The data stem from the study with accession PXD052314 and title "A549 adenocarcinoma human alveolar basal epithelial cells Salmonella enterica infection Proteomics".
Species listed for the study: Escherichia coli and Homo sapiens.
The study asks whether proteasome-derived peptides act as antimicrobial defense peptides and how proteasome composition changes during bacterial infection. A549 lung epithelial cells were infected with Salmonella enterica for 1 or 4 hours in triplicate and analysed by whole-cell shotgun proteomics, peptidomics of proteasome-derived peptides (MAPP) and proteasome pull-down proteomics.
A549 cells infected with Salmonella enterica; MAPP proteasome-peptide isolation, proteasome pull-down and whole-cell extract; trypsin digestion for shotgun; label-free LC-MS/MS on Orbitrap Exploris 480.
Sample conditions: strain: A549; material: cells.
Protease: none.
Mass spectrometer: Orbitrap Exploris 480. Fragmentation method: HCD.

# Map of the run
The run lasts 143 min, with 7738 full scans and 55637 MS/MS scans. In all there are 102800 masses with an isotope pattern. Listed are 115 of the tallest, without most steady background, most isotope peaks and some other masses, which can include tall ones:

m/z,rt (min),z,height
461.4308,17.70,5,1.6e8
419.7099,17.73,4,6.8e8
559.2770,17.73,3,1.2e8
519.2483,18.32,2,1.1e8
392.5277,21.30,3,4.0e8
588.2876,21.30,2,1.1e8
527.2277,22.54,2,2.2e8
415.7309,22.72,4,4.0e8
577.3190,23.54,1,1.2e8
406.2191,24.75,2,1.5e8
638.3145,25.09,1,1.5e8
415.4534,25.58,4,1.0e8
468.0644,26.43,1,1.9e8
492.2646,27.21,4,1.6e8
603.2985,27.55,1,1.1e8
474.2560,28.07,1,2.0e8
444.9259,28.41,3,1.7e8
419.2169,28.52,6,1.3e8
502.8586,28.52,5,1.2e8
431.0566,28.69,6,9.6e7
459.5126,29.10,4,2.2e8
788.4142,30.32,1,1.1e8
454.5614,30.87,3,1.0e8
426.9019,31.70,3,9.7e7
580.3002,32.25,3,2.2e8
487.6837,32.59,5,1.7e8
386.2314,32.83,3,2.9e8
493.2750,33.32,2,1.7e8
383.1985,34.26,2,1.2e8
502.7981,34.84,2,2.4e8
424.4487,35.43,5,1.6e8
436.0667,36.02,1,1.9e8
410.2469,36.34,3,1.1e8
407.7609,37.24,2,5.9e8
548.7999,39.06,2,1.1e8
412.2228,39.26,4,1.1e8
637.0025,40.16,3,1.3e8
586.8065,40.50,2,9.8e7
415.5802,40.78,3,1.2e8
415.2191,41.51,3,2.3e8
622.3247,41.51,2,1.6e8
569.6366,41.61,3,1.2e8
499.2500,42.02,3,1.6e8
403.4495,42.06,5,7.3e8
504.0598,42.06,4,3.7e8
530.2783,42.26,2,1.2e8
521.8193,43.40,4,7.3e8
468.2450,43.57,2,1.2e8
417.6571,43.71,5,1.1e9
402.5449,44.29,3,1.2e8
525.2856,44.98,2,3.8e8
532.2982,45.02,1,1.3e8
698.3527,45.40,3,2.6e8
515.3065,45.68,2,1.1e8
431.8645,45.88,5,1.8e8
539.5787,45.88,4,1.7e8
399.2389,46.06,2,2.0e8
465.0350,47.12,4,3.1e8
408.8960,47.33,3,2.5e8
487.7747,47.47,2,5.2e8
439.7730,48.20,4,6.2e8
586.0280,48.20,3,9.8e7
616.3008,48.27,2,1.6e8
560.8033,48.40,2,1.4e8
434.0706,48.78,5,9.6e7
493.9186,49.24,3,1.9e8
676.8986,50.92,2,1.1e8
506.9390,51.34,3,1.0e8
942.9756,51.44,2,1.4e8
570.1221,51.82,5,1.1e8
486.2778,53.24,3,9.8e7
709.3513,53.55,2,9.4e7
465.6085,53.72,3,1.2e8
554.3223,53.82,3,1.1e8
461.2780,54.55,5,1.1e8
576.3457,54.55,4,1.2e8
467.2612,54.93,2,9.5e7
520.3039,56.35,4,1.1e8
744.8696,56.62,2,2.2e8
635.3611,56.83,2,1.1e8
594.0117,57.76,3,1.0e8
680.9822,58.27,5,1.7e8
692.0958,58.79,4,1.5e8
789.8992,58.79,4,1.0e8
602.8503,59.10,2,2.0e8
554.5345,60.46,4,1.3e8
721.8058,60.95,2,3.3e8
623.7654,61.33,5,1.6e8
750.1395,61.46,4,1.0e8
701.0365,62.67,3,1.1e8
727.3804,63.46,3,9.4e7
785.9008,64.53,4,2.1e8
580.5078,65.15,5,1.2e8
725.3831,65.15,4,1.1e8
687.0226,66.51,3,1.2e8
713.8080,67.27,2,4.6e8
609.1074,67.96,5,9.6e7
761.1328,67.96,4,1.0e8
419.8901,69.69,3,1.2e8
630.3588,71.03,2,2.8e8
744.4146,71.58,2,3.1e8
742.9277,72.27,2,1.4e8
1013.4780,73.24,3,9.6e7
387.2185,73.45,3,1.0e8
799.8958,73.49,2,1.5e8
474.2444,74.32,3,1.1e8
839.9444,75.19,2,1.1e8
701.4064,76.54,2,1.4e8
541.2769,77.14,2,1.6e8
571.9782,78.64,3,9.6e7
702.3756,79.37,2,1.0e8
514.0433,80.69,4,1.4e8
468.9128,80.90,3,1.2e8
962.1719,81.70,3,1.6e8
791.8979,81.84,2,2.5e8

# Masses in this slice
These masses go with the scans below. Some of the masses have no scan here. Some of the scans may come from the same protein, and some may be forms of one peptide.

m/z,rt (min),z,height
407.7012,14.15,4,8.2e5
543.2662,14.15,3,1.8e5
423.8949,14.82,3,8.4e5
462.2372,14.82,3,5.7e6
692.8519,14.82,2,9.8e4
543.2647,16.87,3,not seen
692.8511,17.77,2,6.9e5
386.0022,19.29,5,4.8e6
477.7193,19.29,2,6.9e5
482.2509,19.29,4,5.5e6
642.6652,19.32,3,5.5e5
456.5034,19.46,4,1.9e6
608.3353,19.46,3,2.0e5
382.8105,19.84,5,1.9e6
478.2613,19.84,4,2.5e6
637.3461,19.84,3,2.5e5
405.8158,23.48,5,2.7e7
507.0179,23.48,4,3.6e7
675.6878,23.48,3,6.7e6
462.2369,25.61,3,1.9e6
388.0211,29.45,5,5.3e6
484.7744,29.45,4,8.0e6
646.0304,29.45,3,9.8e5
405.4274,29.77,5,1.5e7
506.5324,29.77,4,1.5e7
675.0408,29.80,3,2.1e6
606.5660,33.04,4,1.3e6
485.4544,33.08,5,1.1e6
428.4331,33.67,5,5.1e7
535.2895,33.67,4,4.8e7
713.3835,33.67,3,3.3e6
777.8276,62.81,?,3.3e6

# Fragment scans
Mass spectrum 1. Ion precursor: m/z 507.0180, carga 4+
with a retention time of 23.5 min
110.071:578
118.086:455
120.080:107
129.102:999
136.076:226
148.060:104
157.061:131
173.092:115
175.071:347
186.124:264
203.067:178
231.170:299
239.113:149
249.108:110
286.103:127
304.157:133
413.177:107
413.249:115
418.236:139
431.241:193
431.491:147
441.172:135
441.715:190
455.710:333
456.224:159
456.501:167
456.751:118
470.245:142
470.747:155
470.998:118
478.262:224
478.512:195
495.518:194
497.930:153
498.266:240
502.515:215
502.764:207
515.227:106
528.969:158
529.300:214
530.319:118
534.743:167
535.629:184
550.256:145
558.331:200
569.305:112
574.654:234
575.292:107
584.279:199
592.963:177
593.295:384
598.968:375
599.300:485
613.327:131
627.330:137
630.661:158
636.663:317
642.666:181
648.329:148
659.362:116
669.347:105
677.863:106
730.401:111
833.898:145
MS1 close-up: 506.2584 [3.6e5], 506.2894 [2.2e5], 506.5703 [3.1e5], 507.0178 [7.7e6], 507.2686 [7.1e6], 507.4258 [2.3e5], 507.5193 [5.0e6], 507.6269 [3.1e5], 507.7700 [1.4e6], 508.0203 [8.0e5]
Suggested sequence: DSTHGKFHGTVKAENGKLV [firm]
Assignments: 110.071 is imm H | 599.300 is b17+++ isotope | 118.086 is y1 | 598.968 is b17+++ | 175.071 is a2 | 455.710 is b8++ | 636.663 is b18+++ | 231.170 is y2 | 186.124 is GK internal | 574.654 is y16+++ | 478.262 is y18++++ | 502.515 is prec-H2O++++ | 529.300 is y15+++ isotope | 502.764 is prec-NH3++++ | 558.331 is y11++ | 584.279 is b11++ | 478.512 is y18++++ isotope | 431.241 is y16++++ | 203.067 is b2 | 456.501 is y17++++ | 534.743 is b10++ | 528.969 is y15+++ | 239.113 is TH internal | 648.329 is b12++ | 431.491 is y16++++ isotope | 833.898 is b16++ | 418.236 is y12+++ | 441.172 is b4 | 286.103 is b3-H2O | 456.751 is y17++++ isotope | 659.362 is y6 | 413.249 is NGKL internal | 730.401 is y7 | 120.080 is imm F | 413.177 is a4

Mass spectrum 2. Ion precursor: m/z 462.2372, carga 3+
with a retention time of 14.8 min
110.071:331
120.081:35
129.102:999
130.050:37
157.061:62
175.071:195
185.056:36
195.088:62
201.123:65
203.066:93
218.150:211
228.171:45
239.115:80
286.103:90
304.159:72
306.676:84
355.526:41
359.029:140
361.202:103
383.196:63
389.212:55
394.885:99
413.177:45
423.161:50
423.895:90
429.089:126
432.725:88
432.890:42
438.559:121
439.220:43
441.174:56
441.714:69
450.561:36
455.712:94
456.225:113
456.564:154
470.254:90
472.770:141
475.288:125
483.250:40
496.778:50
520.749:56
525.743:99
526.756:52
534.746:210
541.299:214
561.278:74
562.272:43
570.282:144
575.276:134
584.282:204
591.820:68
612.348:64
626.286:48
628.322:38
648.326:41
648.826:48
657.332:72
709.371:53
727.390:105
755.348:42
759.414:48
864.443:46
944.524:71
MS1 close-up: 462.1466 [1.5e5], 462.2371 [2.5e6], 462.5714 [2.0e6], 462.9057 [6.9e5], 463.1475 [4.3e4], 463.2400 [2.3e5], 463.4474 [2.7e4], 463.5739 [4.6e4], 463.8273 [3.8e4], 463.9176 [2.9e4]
Against scan 1, the neutral mass is about 640.35 Da lighter. The peaks in common include that scan's b2, b4, b8++, b10++, b11++ and b12++. Moved by the same mass, divided by the ion's charge: that scan's y16+++ to 361.202 (y10+++ here).
Suggested sequence: DSTHGKFHGTVKA [firm]
Assignments: 110.071 is imm H | 541.299 is y10++ | 218.150 is y2 | 534.746 is b10++ | 584.282 is b11++ | 175.071 is a2 | 456.564 is prec-NH3+++ | 472.770 is y9++ | 575.276 is b11-H2O++ | 475.288 is y5 | 361.202 is y10+++ | 394.885 is y11+++ | 525.743 is b10-H2O++ | 455.712 is b8++ | 203.066 is b2 | 286.103 is b3-H2O | 423.895 is y12+++ | 470.254 is HGKF internal | 306.676 is y6++ | 239.115 is TH internal | 944.524 is y9 | 591.820 is y11++ | 201.123 is y2-NH3 | 612.348 is y6 | 195.088 is HG internal | 441.174 is b4 | 423.161 is b4-H2O | 626.286 is b6 | 648.826 is b12++ isotope | 759.414 is y7 | 413.177 is a4 | 228.171 is VK internal | 755.348 is b7-H2O | 648.326 is b12++ | 185.056 is b2-H2O | 120.081 is imm F

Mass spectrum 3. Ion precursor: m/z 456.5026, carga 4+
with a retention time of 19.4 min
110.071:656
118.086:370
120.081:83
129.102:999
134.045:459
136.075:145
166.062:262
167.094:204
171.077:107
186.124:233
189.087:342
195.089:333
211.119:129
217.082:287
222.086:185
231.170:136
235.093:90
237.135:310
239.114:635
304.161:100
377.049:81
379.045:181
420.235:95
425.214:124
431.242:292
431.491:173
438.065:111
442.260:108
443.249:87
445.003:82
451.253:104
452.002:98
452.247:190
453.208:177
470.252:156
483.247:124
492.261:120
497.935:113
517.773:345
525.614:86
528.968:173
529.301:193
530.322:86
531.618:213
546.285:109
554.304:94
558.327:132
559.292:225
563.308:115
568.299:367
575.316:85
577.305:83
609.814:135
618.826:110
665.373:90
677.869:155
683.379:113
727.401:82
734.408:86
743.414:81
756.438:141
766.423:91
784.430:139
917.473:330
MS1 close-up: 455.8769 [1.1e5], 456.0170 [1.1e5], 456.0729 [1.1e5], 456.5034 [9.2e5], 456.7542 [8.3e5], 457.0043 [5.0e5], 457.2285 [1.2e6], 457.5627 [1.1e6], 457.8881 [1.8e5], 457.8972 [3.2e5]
Compared with scan 1, this peptide measures about 202.06 Da lighter. Recurring here: that scan's y1, y2, y11++, y15+++ and y16++++. Shifted by that mass, divided by the ion's charge: scan 1's b4 to 239.114 (b2 here), b11++ to 483.247 (b9++ here), b17+++ to 531.618 (b15+++ here).
Suggested sequence: THGKFHGTVKAENGKLV [good]
Assignments: 110.071 is imm H | 239.114 is b2 | 118.086 is y1 | 431.242 is y16++++ | 531.618 is b15+++ | 529.301 is y15+++ isotope | 452.247 is prec-NH3++++ | 528.968 is y15+++ | 431.491 is y16++++ isotope | 470.252 is HGKF internal | 784.430 is y15-NH3++ | 231.170 is y2 | 558.327 is y11++ | 211.119 is a2 | 483.247 is b9++ | 452.002 is prec-H2O++++ | 530.322 is y5 | 120.081 is imm F

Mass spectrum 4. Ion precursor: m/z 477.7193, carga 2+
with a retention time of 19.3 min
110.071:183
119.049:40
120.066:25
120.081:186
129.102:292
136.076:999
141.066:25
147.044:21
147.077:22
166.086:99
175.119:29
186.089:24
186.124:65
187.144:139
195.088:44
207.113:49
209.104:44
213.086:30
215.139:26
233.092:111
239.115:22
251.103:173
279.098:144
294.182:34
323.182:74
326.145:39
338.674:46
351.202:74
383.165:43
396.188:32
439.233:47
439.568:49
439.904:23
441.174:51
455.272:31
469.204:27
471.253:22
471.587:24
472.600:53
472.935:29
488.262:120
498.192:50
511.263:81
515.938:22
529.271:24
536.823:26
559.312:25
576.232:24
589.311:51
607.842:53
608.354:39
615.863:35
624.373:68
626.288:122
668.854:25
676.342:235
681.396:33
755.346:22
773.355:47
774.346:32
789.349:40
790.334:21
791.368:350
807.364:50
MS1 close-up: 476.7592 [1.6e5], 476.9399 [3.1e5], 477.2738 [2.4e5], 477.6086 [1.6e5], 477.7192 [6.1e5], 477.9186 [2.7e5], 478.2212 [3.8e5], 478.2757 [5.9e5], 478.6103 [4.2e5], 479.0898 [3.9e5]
Suggested sequence: YDSTHGKF [firm]
Assignments: 136.076 is imm Y | 791.368 is y7 | 676.342 is y6 | 120.081 is imm F | 110.071 is imm H | 251.103 is a2 | 279.098 is b2 | 488.262 is y4 | 166.086 is y1 | 351.202 is y3 | 323.182 is HGK internal | 186.124 is GK internal | 441.174 is DSTH internal | 589.311 is y5 | 773.355 is y7-H2O | 338.674 is y6++ | 195.088 is HG internal | 383.165 is STHG internal | 789.349 is b7 | 326.145 is STH internal | 294.182 is y2 | 396.188 is y7++ | 774.346 is y7-NH3 | 469.204 is prec-NH3++ | 239.115 is TH internal

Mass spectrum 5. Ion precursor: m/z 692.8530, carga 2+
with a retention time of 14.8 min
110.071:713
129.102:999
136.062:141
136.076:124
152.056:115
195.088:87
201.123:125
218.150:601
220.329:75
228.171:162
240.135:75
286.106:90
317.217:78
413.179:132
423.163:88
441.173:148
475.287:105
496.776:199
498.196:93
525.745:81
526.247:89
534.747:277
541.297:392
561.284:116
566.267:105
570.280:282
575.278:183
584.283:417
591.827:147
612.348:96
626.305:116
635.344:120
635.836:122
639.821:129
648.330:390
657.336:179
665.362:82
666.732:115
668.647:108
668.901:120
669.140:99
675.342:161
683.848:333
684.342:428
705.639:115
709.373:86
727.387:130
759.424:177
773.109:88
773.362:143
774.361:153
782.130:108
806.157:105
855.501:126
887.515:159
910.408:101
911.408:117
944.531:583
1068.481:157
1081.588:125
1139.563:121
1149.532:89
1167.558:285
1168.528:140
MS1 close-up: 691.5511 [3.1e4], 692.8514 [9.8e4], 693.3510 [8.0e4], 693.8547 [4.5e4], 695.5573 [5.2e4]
Same neutral mass as scan 2, in a different charge state and at about the same time. Shared peaks include that scan's b12++, y2, y5, y6, y7, y9, y10++ and y11++.
Suggested sequence: DSTHGKFHGTVKA [firm]
Assignments: 110.071 is imm H | 218.150 is y2 | 944.531 is y9 | 684.342 is prec-NH3++ | 584.283 is b11++ | 541.297 is y10++ | 648.330 is b12++ | 683.848 is prec-H2O++ | 1167.558 is b11 | 534.747 is b10++ | 575.278 is b11-H2O++ | 759.424 is y7 | 228.171 is VK internal | 887.515 is y8 | 1068.481 is b10 | 441.173 is b4 | 591.827 is y11++ | 773.362 is b7 | 413.179 is a4 | 639.821 is b12-NH3++ | 1081.588 is y10 | 201.123 is y2-NH3 | 1139.563 is a11 | 635.344 is y12++ | 911.408 is b8 isotope | 475.287 is y5 | 910.408 is b8 | 612.348 is y6 | 498.196 is b5 | 286.106 is b3-H2O | 1149.532 is b11-H2O | 526.247 is b10-H2O++ isotope | 423.163 is b4-H2O | 195.088 is HG internal | 525.745 is b10-H2O++ | 317.217 is y3

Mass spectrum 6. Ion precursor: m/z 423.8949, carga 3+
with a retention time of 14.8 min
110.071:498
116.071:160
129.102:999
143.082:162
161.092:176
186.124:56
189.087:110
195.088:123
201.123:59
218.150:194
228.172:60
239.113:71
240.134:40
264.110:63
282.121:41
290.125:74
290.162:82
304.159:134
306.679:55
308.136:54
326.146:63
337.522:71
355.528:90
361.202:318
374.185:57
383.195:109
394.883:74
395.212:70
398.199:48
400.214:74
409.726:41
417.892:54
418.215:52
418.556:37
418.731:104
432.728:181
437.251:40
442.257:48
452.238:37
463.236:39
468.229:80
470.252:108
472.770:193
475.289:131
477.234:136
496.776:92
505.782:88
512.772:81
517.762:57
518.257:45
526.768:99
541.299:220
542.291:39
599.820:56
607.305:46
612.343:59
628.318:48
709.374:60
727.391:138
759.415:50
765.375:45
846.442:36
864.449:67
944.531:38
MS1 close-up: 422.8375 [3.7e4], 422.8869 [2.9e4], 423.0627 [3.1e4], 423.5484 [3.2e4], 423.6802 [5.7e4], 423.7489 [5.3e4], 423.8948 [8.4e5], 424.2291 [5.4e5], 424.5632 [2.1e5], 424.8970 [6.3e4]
Against scan 2, the neutral mass is about 115.03 Da lighter. Shared peaks include that scan's y6, y6++, y7, y9, y9++, y10++, y10+++ and y11+++. Moved by the same mass, divided by the ion's charge: that scan's b4 to 326.146 (b3 here), b8++ to 398.199 (b7++ here), b10++ to 477.234 (b9++ here), b11++ to 526.768 (b10++ here).
Suggested sequence: STHGKFHGTVKA [firm]
Assignments: 110.071 is imm H | 361.202 is y10+++ | 541.299 is y10++ | 218.150 is y2 | 472.770 is y9++ | 161.092 is a2 | 477.234 is b9++ | 475.289 is y5 | 189.087 is b2 | 470.252 is HGKF internal | 526.768 is b10++ | 468.229 is b9-H2O++ | 394.883 is y11+++ | 326.146 is b3 | 612.343 is y6 | 201.123 is y2-NH3 | 517.762 is b10-H2O++ | 306.679 is y6++ | 308.136 is b3-H2O | 417.892 is prec-H2O+++ | 418.215 is prec-NH3+++ | 759.415 is y7 | 398.199 is b7++ | 518.257 is b10-NH3++ | 944.531 is y9

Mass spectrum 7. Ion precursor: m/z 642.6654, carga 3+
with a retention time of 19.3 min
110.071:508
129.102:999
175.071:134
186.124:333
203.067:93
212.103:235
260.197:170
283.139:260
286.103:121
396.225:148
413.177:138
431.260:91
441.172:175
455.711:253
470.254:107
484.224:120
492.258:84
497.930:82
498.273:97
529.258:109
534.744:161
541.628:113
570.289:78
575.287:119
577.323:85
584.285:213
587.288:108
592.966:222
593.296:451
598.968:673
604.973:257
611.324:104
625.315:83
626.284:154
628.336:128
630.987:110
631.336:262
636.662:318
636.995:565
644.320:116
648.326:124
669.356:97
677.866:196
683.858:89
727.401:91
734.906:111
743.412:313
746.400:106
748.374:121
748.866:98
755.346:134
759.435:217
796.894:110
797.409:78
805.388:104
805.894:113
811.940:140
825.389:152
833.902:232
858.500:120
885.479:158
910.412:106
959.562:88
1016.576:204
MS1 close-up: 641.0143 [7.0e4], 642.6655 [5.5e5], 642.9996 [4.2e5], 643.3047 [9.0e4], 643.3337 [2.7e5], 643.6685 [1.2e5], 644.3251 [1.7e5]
Against scan 1, the neutral mass is about 99.07 Da lighter. The peaks in common include scan 1's b2, b4, b8++, b10++, b11++, b12++ and b16++. Shifted by that mass, divided by the ion's charge: scan 1's y7 to 631.336 (y6 here), y16+++ to 541.628 (y15+++ here).
Suggested sequence: DSTHGKFHGTVKAENGKL [firm]
Assignments: 636.995 is prec-NH3+++ | 110.071 is imm H | 186.124 is GK internal | 636.662 is prec-H2O+++ | 743.412 is y14++ | 631.336 is y6 | 455.711 is b8++ | 833.902 is b16++ | 759.435 is y7 | 584.285 is b11++ | 1016.576 is y10 | 441.172 is b4 | 260.197 is y2 | 534.744 is b10++ | 626.284 is b6 | 825.389 is b16-NH3++ | 811.940 is y15++ | 413.177 is a4 | 755.346 is b7-H2O | 175.071 is a2 | 648.326 is b12++ | 748.374 is b14++ | 286.103 is b3-H2O | 484.224 is b9++ | 858.500 is y8 | 575.287 is b11-H2O++ | 541.628 is y15+++ | 805.894 is b15++ isotope | 734.906 is y14-NH3++ | 470.254 is HGKF internal | 910.412 is b8 | 805.388 is b15++ | 203.067 is b2 | 431.260 is y4 | 683.858 is b13++ | 959.562 is y9 | 577.323 is y11++

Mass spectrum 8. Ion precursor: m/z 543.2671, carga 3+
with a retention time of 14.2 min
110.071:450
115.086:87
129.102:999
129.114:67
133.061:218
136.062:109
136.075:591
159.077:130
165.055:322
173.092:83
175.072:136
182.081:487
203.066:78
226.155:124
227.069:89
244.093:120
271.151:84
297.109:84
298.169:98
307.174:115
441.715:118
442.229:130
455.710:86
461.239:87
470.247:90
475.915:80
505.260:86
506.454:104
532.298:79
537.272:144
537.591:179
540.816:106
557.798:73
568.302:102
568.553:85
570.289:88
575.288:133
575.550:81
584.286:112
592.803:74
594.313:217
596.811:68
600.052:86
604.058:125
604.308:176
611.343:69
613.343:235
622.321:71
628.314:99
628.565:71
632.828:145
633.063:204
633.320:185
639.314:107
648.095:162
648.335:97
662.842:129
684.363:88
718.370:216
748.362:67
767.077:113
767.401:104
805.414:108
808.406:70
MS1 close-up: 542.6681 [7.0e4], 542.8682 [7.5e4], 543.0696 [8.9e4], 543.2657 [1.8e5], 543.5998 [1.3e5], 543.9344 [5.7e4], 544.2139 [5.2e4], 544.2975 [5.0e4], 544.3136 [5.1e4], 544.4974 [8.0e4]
Relative to scan 5, the neutral mass is about 243.09 Da heavier. Recurring here: scan 5's b11++ and b12++. Moved by the same mass, divided by the ion's charge: that scan's y2 to 461.239 (y4 here), y5 to 718.370 (y7 here), y10++ to 662.842 (y12++ here).
Suggested sequence: DSTHGKFHGTVKAEN [firm]
Assignments: 110.071 is imm H | 133.061 is y1 | 594.313 is y11++ | 718.370 is y7 | 537.591 is prec-NH3+++ | 537.272 is prec-H2O+++ | 175.072 is a2 | 442.229 is y12+++ | 662.842 is y12++ | 244.093 is y2-H2O | 584.286 is b11++ | 639.314 is b12-H2O++ | 648.335 is b12++ | 470.247 is HGKF internal | 461.239 is y4 | 455.710 is b8++ | 475.915 is y13+++ | 203.066 is b2 | 748.362 is b14++

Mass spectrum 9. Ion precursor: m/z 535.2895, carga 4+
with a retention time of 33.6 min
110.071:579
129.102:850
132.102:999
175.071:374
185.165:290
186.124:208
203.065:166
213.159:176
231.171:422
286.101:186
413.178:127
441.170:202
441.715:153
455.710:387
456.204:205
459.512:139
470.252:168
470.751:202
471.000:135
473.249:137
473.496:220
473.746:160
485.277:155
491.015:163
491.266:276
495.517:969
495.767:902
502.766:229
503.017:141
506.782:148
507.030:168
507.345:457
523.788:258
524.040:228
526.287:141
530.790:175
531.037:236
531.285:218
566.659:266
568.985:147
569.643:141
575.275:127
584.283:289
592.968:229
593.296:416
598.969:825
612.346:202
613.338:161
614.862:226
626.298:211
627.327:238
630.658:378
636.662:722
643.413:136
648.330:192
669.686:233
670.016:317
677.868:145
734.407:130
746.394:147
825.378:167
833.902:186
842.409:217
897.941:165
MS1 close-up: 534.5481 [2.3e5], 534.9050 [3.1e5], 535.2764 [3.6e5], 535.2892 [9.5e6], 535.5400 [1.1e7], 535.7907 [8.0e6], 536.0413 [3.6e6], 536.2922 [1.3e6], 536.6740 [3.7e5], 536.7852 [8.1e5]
Against scan 1, this peptide measures about 113.09 Da heavier. Recurring here: scan 1's b2, b4, b8++, b11++, b12++, b16++, b17+++ and b18+++. Shifted by that mass, divided by the ion's charge: scan 1's y1 to 231.171 (y2 here), y11++ to 614.862 (y12++ here), y15+++ to 566.659 (y16+++ here), y16+++ to 612.346 (y17+++ here), y16++++ to 459.512 (y17++++ here).
Suggested sequence: DSTHGKFHGTVKAENGKLVI [firm]
Assignments: 132.102 is y1 | 598.969 is b17+++ | 636.662 is b18+++ | 110.071 is imm H | 231.171 is y2 | 455.710 is b8++ | 175.071 is a2 | 670.016 is b19+++ isotope | 584.283 is b11++ | 566.659 is y16+++ | 531.037 is prec-NH3++++ | 669.686 is b19+++ | 614.862 is y12++ | 531.285 is prec-NH3++++ isotope | 626.298 is b6 | 186.124 is GK internal | 612.346 is y17+++ | 441.170 is b4 | 648.330 is b12++ | 286.101 is b3-H2O | 833.902 is b16++ | 213.159 is y2-H2O | 530.790 is prec-H2O++++ | 470.252 is HGKF internal | 825.378 is b16-NH3++ | 203.065 is b2 | 897.941 is b17++ | 459.512 is y17++++ | 643.413 is y6 | 413.178 is a4 | 575.275 is b11-H2O++

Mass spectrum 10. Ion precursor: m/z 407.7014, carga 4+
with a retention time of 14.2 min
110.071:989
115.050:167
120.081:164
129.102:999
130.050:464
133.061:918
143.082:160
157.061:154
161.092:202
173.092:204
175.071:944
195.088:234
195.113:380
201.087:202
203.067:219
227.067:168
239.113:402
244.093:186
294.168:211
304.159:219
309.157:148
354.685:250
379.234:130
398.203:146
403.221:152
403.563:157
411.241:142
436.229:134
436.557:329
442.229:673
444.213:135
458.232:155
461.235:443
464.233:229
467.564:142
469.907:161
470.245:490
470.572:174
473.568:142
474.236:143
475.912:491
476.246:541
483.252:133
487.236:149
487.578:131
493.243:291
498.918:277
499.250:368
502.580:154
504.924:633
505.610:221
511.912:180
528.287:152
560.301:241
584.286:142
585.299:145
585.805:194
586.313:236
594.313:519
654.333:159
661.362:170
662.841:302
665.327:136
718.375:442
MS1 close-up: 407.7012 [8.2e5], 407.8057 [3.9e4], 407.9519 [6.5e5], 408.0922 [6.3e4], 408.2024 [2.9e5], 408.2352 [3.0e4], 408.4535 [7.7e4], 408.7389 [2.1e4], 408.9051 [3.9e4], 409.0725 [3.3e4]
The same neutral mass as scan 8, at another charge and at about the same time. The peaks in common include scan 8's b11++, y1, y4, y7, y11++, y12++, y12+++ and y13+++.
Suggested sequence: DSTHGKFHGTVKAEN [firm]
Assignments: 110.071 is imm H | 175.071 is a2 | 133.061 is y1 | 442.229 is y12+++ | 504.924 is y14+++ | 476.246 is y13+++ isotope | 594.313 is y11++ | 475.912 is y13+++ | 461.235 is y4 | 718.375 is y7 | 239.113 is TH internal | 499.250 is b14+++ | 662.841 is y12++ | 493.243 is y9-NH3++ | 560.301 is y5 | 195.088 is HG internal | 203.067 is b2 | 173.092 is AE-CO internal | 201.087 is AE internal | 585.805 is y11-NH3++ | 244.093 is y2-H2O | 661.362 is y6 | 115.050 is y1-H2O | 120.081 is imm F | 654.333 is y12-NH3++ | 585.299 is y11-H2O++ | 584.286 is b11++ | 444.213 is y4-NH3

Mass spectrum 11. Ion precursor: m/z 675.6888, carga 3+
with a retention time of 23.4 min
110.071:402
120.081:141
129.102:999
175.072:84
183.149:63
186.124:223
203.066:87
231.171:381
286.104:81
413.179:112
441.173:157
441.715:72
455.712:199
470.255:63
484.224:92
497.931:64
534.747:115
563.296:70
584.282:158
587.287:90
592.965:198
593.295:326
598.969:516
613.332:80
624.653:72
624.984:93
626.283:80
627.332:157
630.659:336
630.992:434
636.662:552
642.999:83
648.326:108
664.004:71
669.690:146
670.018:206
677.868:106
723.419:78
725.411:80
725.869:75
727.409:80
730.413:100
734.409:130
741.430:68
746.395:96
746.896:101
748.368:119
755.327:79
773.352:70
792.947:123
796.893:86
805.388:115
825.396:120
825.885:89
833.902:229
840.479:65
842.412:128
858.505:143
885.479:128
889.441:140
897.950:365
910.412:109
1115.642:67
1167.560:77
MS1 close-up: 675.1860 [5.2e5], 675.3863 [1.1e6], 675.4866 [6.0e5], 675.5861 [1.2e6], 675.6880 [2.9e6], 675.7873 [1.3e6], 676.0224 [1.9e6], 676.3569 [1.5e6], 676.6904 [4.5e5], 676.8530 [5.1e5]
Same neutral mass as scan 1, in a different charge state and at about the same time. Recurring here: scan 1's b4, b8++, b10++, b11++, b12++, b16++, y2 and y7.
Suggested sequence: DSTHGKFHGTVKAENGKLV [firm]
Assignments: 110.071 is imm H | 231.171 is y2 | 897.950 is b17++ | 833.902 is b16++ | 186.124 is GK internal | 670.018 is prec-NH3+++ | 455.712 is b8++ | 584.282 is b11++ | 441.173 is b4 | 669.690 is prec-H2O+++ | 858.505 is y8 | 120.081 is imm F | 889.441 is b17-NH3++ | 792.947 is y15++ | 825.396 is b16-NH3++ | 748.368 is b14++ | 534.747 is b10++ | 805.388 is b15++ | 413.179 is a4 | 910.412 is b8 | 648.326 is b12++ | 730.413 is y7 | 484.224 is b9++ | 203.066 is b2 | 175.072 is a2 | 286.104 is b3-H2O | 626.283 is b6 | 1167.560 is b11 | 773.352 is b7 | 1115.642 is y11 | 470.255 is HGKF internal

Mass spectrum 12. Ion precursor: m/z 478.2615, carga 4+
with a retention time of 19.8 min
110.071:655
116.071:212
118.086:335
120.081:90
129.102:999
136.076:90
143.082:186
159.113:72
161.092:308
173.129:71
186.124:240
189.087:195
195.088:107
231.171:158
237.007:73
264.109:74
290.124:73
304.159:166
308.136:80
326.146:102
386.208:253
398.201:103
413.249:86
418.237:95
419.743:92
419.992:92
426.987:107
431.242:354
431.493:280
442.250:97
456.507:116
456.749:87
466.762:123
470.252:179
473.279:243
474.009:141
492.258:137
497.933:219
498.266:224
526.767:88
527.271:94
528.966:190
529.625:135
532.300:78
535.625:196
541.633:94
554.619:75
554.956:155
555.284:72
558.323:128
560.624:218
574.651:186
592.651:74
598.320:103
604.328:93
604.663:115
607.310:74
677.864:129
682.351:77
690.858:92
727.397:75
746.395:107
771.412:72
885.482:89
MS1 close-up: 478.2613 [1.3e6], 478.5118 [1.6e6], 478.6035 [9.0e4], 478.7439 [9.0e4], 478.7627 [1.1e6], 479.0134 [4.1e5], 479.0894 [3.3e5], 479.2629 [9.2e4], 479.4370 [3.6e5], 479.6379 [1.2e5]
Compared with scan 3, this peptide measures about 87.04 Da heavier. Shared peaks include that scan's y1, y2, y11++, y15+++ and y16++++. Moved by the same mass, divided by the ion's charge: scan 3's b2 to 326.146 (b3 here), b9++ to 526.767 (b10++ here), b15+++ to 560.624 (b16+++ here).
Suggested sequence: STHGKFHGTVKAENGKLV [good]
Assignments: 110.071 is imm H | 431.242 is y16++++ | 118.086 is y1 | 161.092 is a2 | 431.493 is y16++++ isotope | 560.624 is b16+++ | 189.087 is b2 | 528.966 is y15+++ | 574.651 is y16+++ | 470.252 is HGKF internal | 231.171 is y2 | 474.009 is prec-NH3++++ | 558.323 is y11++ | 456.507 is y17++++ | 398.201 is b7++ | 598.320 is b17+++ | 326.146 is b3 | 418.237 is y12+++ | 527.271 is b10++ isotope | 690.858 is b13++ | 120.081 is imm F | 526.767 is b10++ | 413.249 is NGKL internal | 308.136 is b3-H2O | 682.351 is b13-NH3++

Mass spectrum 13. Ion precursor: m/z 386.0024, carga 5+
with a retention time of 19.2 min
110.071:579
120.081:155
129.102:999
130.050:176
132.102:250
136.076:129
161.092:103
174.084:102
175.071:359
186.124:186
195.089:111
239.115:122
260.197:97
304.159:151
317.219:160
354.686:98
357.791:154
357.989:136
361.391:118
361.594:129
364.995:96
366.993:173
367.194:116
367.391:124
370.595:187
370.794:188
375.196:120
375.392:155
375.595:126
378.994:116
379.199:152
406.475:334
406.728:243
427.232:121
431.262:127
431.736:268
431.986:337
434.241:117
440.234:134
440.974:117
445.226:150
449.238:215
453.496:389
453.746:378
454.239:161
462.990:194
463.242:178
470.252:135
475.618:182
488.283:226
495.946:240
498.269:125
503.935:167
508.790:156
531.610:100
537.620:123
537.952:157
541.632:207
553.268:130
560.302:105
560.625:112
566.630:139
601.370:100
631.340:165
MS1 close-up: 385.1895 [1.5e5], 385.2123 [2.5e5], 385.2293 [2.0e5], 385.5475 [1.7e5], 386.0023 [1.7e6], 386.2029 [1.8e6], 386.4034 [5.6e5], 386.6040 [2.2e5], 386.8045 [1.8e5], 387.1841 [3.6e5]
The same neutral mass as scan 7, at another charge and at about the same time. The peaks in common include that scan's y2, y4, y6 and y15+++.
Suggested sequence: DSTHGKFHGTVKAENGKL [firm]
Assignments: 110.071 is imm H | 175.071 is a2 | 132.102 is y1 | 495.946 is y14+++ | 541.632 is y15+++ | 631.340 is y6 | 317.219 is y3 | 508.790 is y10++ | 120.081 is imm F | 470.252 is HGKF internal | 431.262 is y4 | 434.241 is y12+++ | 560.302 is y5 | 260.197 is y2

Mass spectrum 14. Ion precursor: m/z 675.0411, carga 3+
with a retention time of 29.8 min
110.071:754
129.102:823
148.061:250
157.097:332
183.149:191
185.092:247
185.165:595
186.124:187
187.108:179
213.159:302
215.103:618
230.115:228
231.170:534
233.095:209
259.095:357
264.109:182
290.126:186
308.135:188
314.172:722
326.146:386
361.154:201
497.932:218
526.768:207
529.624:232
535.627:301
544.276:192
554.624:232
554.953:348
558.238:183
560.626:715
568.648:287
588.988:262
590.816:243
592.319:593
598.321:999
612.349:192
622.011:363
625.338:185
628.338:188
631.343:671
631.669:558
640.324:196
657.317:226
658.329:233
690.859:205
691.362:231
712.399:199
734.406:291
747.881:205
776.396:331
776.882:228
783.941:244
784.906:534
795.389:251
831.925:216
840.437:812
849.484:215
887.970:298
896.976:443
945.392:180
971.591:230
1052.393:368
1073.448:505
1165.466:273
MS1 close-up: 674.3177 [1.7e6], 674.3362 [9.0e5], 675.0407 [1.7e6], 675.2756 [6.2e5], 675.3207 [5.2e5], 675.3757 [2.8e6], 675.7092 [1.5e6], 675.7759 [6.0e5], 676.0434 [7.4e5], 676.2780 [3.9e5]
Against scan 12, the neutral mass is about 113.08 Da heavier. Recurring here: scan 12's b3, b10++ and b13++. Moved by the same mass, divided by the ion's charge: that scan's y1 to 231.170 (y2 here), y16+++ to 612.349 (y17+++ here).
Suggested sequence: STHGKFHGTVKAENGKLVI [firm]
Assignments: 840.437 is b16++ | 110.071 is imm H | 231.170 is y2 | 896.976 is b17++ | 326.146 is b3 | 776.396 is b15++ | 213.159 is y2-H2O | 887.970 is b17-H2O++ | 795.389 is b7 | 590.816 is b11++ | 658.329 is b6 | 691.362 is b13++ isotope | 971.591 is y9 | 831.925 is b16-NH3++ | 849.484 is y16++ | 526.768 is b10++ | 690.859 is b13++ | 747.881 is b14++ | 640.324 is b6-H2O | 612.349 is y17+++ | 308.135 is b3-H2O

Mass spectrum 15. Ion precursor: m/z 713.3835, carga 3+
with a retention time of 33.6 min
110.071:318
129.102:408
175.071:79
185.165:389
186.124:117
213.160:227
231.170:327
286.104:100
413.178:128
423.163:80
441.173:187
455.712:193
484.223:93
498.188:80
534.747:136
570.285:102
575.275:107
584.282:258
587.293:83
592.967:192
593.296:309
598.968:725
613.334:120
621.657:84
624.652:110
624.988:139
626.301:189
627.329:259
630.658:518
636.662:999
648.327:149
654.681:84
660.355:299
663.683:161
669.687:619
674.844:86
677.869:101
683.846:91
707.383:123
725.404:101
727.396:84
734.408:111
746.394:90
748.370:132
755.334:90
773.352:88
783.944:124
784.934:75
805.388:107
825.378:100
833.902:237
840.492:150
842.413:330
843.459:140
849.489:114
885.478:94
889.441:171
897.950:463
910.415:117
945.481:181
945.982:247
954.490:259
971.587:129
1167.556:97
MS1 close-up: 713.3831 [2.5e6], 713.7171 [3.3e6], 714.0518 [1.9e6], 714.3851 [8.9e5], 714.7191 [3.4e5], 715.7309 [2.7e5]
The same neutral mass as scan 9, at another charge and at about the same time. Shared peaks include scan 9's b4, b8++, b11++, b12++, b16++, b17++ and y2.
Suggested sequence: DSTHGKFHGTVKAENGKLVI [firm]
Assignments: 897.950 is b17++ | 231.170 is y2 | 110.071 is imm H | 954.490 is b18++ | 584.282 is b11++ | 945.982 is b18-NH3++ | 833.902 is b16++ | 213.160 is y2-H2O | 455.712 is b8++ | 441.173 is b4 | 945.481 is b18-H2O++ | 889.441 is b17-NH3++ | 840.492 is y16-H2O++ | 648.327 is b12++ | 534.747 is b10++ | 748.370 is b14++ | 971.587 is y9 | 413.178 is a4 | 707.383 is prec-H2O+++ | 186.124 is GK internal | 910.415 is b8 | 849.489 is y16++ | 805.388 is b15++ | 575.275 is b11-H2O++ | 286.104 is b3-H2O | 825.378 is b16-NH3++ | 1167.556 is b11 | 484.223 is b9++ | 683.846 is b13++ | 773.352 is b7 | 674.844 is b13-H2O++ | 498.188 is b5 | 423.163 is b4-H2O | 175.071 is a2

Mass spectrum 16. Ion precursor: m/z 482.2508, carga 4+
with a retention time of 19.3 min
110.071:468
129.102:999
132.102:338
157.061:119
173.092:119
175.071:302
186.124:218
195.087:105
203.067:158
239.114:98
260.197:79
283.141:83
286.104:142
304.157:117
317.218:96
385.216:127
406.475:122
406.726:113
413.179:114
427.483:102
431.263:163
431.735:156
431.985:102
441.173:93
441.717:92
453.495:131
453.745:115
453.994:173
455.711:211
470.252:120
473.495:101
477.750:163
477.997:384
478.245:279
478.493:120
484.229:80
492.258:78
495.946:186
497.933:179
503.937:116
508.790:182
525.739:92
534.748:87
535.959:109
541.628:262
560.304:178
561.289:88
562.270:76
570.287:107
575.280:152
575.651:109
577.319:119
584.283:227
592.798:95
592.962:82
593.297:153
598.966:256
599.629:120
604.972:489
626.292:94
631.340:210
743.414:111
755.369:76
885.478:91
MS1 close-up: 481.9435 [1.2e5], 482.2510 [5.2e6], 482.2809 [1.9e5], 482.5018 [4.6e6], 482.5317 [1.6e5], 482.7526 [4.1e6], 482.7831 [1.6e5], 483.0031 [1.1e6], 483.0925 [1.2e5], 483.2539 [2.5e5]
The same neutral mass as scan 7, in a different charge state and at about the same time. Shared peaks include scan 7's b10++, b11++, y2, y4, y6, y11++, y14++ and y15+++.
Suggested sequence: DSTHGKFHGTVKAENGKL [firm]
Assignments: 110.071 is imm H | 477.997 is prec-NH3++++ | 132.102 is y1 | 175.071 is a2 | 478.245 is prec-NH3++++ isotope | 541.628 is y15+++ | 598.966 is b17+++ | 584.283 is b11++ | 186.124 is GK internal | 455.711 is b8++ | 631.340 is y6 | 495.946 is y14+++ | 508.790 is y10++ | 560.304 is y5 | 453.994 is y17++++ 2nd isotope | 431.263 is y4 | 477.750 is prec-H2O++++ | 203.067 is b2 | 431.735 is y16++++ | 575.280 is b11-H2O++ | 286.104 is b3-H2O | 453.495 is y17++++ | 385.216 is y11+++ | 406.475 is y15++++ | 478.493 is prec-NH3++++ 2nd isotope | 470.252 is HGKF internal | 577.319 is y11++ | 453.745 is y17++++ isotope | 413.179 is a4 | 406.726 is y15++++ isotope | 743.414 is y14++ | 195.087 is HG internal | 431.985 is y16++++ isotope | 239.114 is TH internal | 317.218 is y3 | 626.292 is b6 | 441.173 is b4 | 525.739 is b10-H2O++ | 534.748 is b10++ | 484.229 is b9++ | 260.197 is y2

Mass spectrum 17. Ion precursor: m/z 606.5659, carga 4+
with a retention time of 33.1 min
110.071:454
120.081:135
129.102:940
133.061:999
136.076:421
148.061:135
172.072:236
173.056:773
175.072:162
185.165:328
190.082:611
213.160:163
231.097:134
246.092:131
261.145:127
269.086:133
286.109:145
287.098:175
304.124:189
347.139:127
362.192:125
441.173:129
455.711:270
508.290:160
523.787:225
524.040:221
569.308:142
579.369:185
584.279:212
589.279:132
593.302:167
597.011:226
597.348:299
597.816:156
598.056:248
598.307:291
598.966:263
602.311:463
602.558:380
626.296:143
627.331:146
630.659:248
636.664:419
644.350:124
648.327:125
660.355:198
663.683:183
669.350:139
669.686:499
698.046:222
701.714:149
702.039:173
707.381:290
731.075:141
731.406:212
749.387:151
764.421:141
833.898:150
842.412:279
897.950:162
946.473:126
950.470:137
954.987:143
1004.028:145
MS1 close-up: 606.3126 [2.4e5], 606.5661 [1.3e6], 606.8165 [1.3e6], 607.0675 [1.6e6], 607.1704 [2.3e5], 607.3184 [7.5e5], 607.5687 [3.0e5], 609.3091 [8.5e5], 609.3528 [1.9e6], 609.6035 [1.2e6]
Against scan 9, the neutral mass is about 285.11 Da heavier. Recurring here: scan 9's b8++, b11++, b12++, b16++, b17++, b17+++, b18+++ and b19+++.
Suggested sequence: DSTHGKFHGTVKAENGKLVINGN [firm]
Assignments: 133.061 is y1 | 173.056 is y2-NH3 | 190.082 is y2 | 669.686 is b19+++ | 602.311 is prec-NH3++++ | 110.071 is imm H | 636.664 is b18+++ | 602.558 is prec-NH3++++ isotope | 185.165 is LV-CO internal | 707.381 is b20+++ | 455.711 is b8++ | 598.966 is b17+++ | 172.072 is y2-H2O | 584.279 is b11++ | 304.124 is y3 | 287.098 is y3-NH3 | 213.160 is LV internal | 175.072 is a2 | 897.950 is b17++ | 833.898 is b16++ | 1004.028 is b19++ | 626.296 is b6 | 120.081 is imm F | 441.173 is b4 | 648.327 is b12++

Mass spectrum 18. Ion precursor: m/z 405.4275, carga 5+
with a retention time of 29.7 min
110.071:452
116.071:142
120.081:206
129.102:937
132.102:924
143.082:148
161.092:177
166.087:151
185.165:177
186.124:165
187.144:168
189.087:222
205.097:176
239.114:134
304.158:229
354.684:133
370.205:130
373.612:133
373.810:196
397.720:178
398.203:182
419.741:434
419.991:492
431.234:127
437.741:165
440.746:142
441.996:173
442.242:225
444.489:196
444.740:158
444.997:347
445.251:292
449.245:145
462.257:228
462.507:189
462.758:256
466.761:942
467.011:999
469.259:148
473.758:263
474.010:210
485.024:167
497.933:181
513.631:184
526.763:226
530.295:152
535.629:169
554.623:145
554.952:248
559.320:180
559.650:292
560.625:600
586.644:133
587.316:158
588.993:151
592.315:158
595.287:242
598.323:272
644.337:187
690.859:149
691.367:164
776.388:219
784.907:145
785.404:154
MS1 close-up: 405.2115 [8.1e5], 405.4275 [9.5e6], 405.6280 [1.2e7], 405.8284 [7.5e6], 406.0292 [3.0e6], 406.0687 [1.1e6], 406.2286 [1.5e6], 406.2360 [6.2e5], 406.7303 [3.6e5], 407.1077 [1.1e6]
The same neutral mass as scan 14, in a different charge state and at about the same time. Recurring here: that scan's b10++, b13++ and b15++.
Suggested sequence: STHGKFHGTVKAENGKLVI [good]
Assignments: 132.102 is y1 | 560.625 is b16+++ | 110.071 is imm H | 598.323 is b17+++ | 526.763 is b10++ | 189.087 is b2 | 776.388 is b15++ | 120.081 is imm F | 398.203 is b7++ | 161.092 is a2 | 690.859 is b13++

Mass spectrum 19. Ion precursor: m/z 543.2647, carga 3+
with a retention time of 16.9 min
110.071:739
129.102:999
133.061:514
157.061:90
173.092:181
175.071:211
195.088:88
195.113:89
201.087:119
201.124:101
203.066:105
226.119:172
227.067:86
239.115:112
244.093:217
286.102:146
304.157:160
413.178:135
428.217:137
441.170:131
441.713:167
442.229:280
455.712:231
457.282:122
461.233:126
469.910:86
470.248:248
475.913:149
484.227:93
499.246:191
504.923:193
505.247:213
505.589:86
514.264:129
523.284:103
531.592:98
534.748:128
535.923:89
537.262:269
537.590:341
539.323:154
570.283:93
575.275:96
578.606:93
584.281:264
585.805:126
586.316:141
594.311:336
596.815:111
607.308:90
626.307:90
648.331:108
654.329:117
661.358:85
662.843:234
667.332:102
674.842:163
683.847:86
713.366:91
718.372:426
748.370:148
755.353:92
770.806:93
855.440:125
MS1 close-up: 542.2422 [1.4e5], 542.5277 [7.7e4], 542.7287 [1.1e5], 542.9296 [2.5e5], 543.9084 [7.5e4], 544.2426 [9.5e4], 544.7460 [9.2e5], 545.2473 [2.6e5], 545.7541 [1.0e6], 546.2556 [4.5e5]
Same neutral mass as scan 10, in a different charge state, but 3 min later. Shared peaks include that scan's y4, y6, y7, y11++, y12++, y12+++, y13+++ and y14+++.
Suggested sequence: DSTHGKFHGTVKAEN [firm]
Assignments: 110.071 is imm H | 133.061 is y1 | 718.372 is y7 | 537.590 is prec-NH3+++ | 594.311 is y11++ | 442.229 is y12+++ | 537.262 is prec-H2O+++ | 584.281 is b11++ | 470.248 is HGKF internal | 662.843 is y12++ | 455.712 is b8++ | 244.093 is y2-H2O | 175.071 is a2 | 504.923 is y14+++ | 173.092 is AE-CO internal | 674.842 is b13-H2O++ | 475.913 is y13+++ | 748.370 is b14++ | 286.102 is b3-H2O | 428.217 is y8++ | 413.178 is a4 | 441.170 is b4 | 534.748 is b10++ | 461.233 is y4 | 585.805 is y11-NH3++ | 855.440 is y8 | 201.087 is AE internal | 654.329 is y12-NH3++ | 239.115 is TH internal | 648.331 is b12++ | 203.066 is b2 | 201.124 is TV internal | 575.275 is b11-H2O++ | 484.227 is b9++ | 755.353 is b7-H2O | 713.366 is y13++ | 195.088 is HG internal | 683.847 is b13++ | 661.358 is y6

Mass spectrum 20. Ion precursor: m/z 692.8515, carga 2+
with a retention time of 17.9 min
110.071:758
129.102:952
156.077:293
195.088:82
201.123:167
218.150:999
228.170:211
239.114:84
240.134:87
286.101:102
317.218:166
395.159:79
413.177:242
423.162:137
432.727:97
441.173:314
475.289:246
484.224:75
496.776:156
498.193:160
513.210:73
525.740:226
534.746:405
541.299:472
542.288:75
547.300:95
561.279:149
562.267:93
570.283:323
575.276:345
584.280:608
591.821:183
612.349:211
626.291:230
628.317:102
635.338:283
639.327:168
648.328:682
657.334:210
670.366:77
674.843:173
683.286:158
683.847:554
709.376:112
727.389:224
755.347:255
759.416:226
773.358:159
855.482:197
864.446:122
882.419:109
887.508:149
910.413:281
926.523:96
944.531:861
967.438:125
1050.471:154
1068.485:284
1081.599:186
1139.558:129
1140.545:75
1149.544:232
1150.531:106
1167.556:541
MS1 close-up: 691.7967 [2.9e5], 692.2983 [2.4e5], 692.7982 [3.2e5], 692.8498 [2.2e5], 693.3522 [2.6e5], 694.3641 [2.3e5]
Same neutral mass as scan 2, in a different charge state, but 3 min later. The peaks in common include scan 2's b12++, y2, y5, y6, y7, y9, y10++ and y11++.
Suggested sequence: DSTHGKFHGTVKA [firm]
Assignments: 218.150 is y2 | 944.531 is y9 | 110.071 is imm H | 648.328 is b12++ | 584.280 is b11++ | 683.847 is prec-H2O++ | 1167.556 is b11 | 541.299 is y10++ | 534.746 is b10++ | 575.276 is b11-H2O++ | 441.173 is b4 | 1068.485 is b10 | 635.338 is y12++ | 910.413 is b8 | 755.347 is b7-H2O | 475.289 is y5 | 413.177 is a4 | 1149.544 is b11-H2O | 626.291 is b6 | 759.416 is y7 | 525.740 is b10-H2O++ | 612.349 is y6 | 228.170 is VK internal | 1081.599 is y10 | 591.821 is y11++ | 639.327 is b12-H2O++ | 201.123 is y2-NH3 | 317.218 is y3 | 498.193 is b5 | 773.358 is b7 | 1050.471 is b10-H2O | 887.508 is y8 | 423.162 is b4-H2O | 1139.558 is a11 | 967.438 is b9 | 882.419 is a8 | 1150.531 is b11-NH3 | 286.101 is b3-H2O | 926.523 is y9-H2O | 239.114 is TH internal | 195.088 is HG internal | 484.224 is b9++

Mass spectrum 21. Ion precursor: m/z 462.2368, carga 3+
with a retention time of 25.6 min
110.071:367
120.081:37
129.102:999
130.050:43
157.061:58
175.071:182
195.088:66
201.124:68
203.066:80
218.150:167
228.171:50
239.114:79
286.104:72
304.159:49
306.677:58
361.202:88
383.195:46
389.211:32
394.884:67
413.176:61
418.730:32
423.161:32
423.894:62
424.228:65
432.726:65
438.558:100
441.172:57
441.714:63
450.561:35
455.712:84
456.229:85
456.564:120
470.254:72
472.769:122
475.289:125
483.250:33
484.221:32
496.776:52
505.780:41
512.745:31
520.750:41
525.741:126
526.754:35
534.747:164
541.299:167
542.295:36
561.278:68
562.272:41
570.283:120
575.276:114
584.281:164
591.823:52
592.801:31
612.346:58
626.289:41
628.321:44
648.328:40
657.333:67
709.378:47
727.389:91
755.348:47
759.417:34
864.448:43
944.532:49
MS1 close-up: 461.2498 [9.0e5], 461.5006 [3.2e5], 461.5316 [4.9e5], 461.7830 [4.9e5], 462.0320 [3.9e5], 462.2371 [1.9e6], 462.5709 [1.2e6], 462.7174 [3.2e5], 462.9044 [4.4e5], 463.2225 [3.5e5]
Same neutral mass as scan 20, at another charge, but 8 min later. Recurring here: that scan's b12++, y2, y5, y6, y7, y9, y10++ and y11++.
Suggested sequence: DSTHGKFHGTVKA [firm]
Assignments: 110.071 is imm H | 175.071 is a2 | 218.150 is y2 | 541.299 is y10++ | 534.747 is b10++ | 584.281 is b11++ | 525.741 is b10-H2O++ | 475.289 is y5 | 472.769 is y9++ | 456.564 is prec-NH3+++ | 575.276 is b11-H2O++ | 361.202 is y10+++ | 455.712 is b8++ | 203.066 is b2 | 239.114 is TH internal | 286.104 is b3-H2O | 470.254 is HGKF internal | 201.124 is y2-NH3 | 394.884 is y11+++ | 195.088 is HG internal | 424.228 is THGK internal | 423.894 is y12+++ | 413.176 is a4 | 306.677 is y6++ | 612.346 is y6 | 441.172 is b4 | 591.823 is y11++ | 228.171 is VK internal | 944.532 is y9 | 755.348 is b7-H2O | 626.289 is b6 | 648.328 is b12++ | 120.081 is imm F | 759.417 is y7 | 484.221 is b9++ | 423.161 is b4-H2O

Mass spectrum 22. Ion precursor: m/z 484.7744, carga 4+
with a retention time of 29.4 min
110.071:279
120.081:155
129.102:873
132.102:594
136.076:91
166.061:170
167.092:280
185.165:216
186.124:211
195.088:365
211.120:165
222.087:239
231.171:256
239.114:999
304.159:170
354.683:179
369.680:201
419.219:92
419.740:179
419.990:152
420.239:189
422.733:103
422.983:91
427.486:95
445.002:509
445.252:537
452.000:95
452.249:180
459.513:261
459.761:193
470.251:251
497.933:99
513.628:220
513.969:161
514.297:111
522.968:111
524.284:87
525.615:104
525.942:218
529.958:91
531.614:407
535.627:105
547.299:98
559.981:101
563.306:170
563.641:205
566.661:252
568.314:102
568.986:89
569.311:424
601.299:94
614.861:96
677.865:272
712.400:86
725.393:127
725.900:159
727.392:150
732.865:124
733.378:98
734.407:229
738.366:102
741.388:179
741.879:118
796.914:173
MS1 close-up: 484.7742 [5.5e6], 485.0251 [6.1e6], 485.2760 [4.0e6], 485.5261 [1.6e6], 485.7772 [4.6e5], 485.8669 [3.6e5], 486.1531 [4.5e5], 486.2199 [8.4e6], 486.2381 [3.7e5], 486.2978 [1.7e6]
Relative to scan 18, the neutral mass is about 87.03 Da lighter. Recurring here: scan 18's y1. Moved by the same mass, divided by the ion's charge: scan 18's b7++ to 354.683 (b6++ here), b15++ to 732.865 (b14++ here), b16+++ to 531.614 (b15+++ here), b17+++ to 569.311 (b16+++ here).
Suggested sequence: THGKFHGTVKAENGKLVI [good]
Assignments: 239.114 is b2 | 132.102 is y1 | 569.311 is b16+++ | 531.614 is b15+++ | 110.071 is imm H | 459.513 is y17++++ | 231.171 is y2 | 566.661 is y16+++ | 470.251 is HGKF internal | 459.761 is y17++++ isotope | 354.683 is b6++ | 796.914 is b15++ | 211.120 is a2 | 120.081 is imm F | 732.865 is b14++ | 547.299 is b10++ | 614.861 is y12++

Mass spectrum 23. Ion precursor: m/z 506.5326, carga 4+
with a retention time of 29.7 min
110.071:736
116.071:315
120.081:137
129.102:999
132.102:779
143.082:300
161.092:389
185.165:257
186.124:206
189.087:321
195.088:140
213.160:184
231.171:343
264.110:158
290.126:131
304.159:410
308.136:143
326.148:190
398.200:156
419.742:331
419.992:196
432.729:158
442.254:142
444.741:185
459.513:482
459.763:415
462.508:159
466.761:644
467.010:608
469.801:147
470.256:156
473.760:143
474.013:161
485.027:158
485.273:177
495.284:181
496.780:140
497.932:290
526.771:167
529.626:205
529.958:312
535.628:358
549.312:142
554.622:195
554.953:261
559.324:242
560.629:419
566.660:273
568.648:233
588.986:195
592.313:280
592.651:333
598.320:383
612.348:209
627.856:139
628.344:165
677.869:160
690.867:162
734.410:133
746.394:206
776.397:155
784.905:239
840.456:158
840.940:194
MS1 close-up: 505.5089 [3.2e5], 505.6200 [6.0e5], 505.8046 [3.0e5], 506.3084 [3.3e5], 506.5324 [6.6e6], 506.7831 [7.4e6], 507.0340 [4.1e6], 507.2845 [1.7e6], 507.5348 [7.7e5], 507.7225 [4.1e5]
The same neutral mass as scan 14, in a different charge state and at about the same time. The peaks in common include that scan's b3, b10++, b13++, b15++, y2 and y17+++.
Suggested sequence: STHGKFHGTVKAENGKLVI [firm]
Assignments: 132.102 is y1 | 110.071 is imm H | 459.513 is y17++++ | 560.629 is b16+++ | 459.763 is y17++++ isotope | 161.092 is a2 | 598.320 is b17+++ | 231.171 is y2 | 189.087 is b2 | 566.660 is y16+++ | 612.348 is y17+++ | 326.148 is b3 | 213.160 is y2-H2O | 526.771 is b10++ | 690.867 is b13++ | 398.200 is b7++ | 470.256 is HGKF internal | 776.397 is b15++ | 308.136 is b3-H2O | 120.081 is imm F

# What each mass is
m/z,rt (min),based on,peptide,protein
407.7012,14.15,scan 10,DSTHGKFHGTVKAEN,GAPDH
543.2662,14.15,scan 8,DSTHGKFHGTVKAEN,GAPDH
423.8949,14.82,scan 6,STHGKFHGTVKA,GAPDH
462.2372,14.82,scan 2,DSTHGKFHGTVKA,GAPDH
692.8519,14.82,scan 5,DSTHGKFHGTVKA,GAPDH
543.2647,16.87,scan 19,DSTHGKFHGTVKAEN,GAPDH
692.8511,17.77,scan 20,DSTHGKFHGTVKA,GAPDH
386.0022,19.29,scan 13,DSTHGKFHGTVKAENGKL,GAPDH
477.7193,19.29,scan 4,YDSTHGKF,GAPDH
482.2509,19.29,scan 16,DSTHGKFHGTVKAENGKL,GAPDH
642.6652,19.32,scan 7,DSTHGKFHGTVKAENGKL,GAPDH
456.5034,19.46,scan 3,THGKFHGTVKAENGKLV,GAPDH
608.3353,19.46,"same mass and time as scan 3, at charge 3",THGKFHGTVKAENGKLV,GAPDH
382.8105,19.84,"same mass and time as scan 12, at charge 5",STHGKFHGTVKAENGKLV,GAPDH
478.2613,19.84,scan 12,STHGKFHGTVKAENGKLV,GAPDH
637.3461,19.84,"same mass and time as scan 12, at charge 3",STHGKFHGTVKAENGKLV,GAPDH
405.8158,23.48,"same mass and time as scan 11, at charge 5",DSTHGKFHGTVKAENGKLV,GAPDH
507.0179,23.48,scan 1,DSTHGKFHGTVKAENGKLV,GAPDH
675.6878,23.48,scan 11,DSTHGKFHGTVKAENGKLV,GAPDH
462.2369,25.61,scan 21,DSTHGKFHGTVKA,GAPDH
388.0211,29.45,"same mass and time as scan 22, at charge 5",THGKFHGTVKAENGKLVI,GAPDH
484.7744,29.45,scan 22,THGKFHGTVKAENGKLVI,GAPDH
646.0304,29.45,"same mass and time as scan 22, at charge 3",THGKFHGTVKAENGKLVI,GAPDH
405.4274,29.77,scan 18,STHGKFHGTVKAENGKLVI,GAPDH
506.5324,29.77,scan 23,STHGKFHGTVKAENGKLVI,GAPDH
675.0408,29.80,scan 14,STHGKFHGTVKAENGKLVI,GAPDH
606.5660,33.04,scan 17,DSTHGKFHGTVKAENGKLVINGN,GAPDH
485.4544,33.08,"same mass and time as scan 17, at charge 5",DSTHGKFHGTVKAENGKLVINGN,GAPDH
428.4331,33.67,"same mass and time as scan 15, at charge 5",DSTHGKFHGTVKAENGKLVI,GAPDH
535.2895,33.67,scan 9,DSTHGKFHGTVKAENGKLVI,GAPDH
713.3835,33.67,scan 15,DSTHGKFHGTVKAENGKLVI,GAPDH
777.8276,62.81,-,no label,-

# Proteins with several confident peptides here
- Scans 1, 2, 3, 4, 5, 6, 7, 8, 9, 10, 11, 12, 13, 14, 15, 16, 17, 18, 19, 20, 21, 22 and 23: 12 peptides of Glyceraldehyde-3-phosphate dehydrogenase (GAPDH, P04406). These scans cover residues 49-72 of its 335 residues.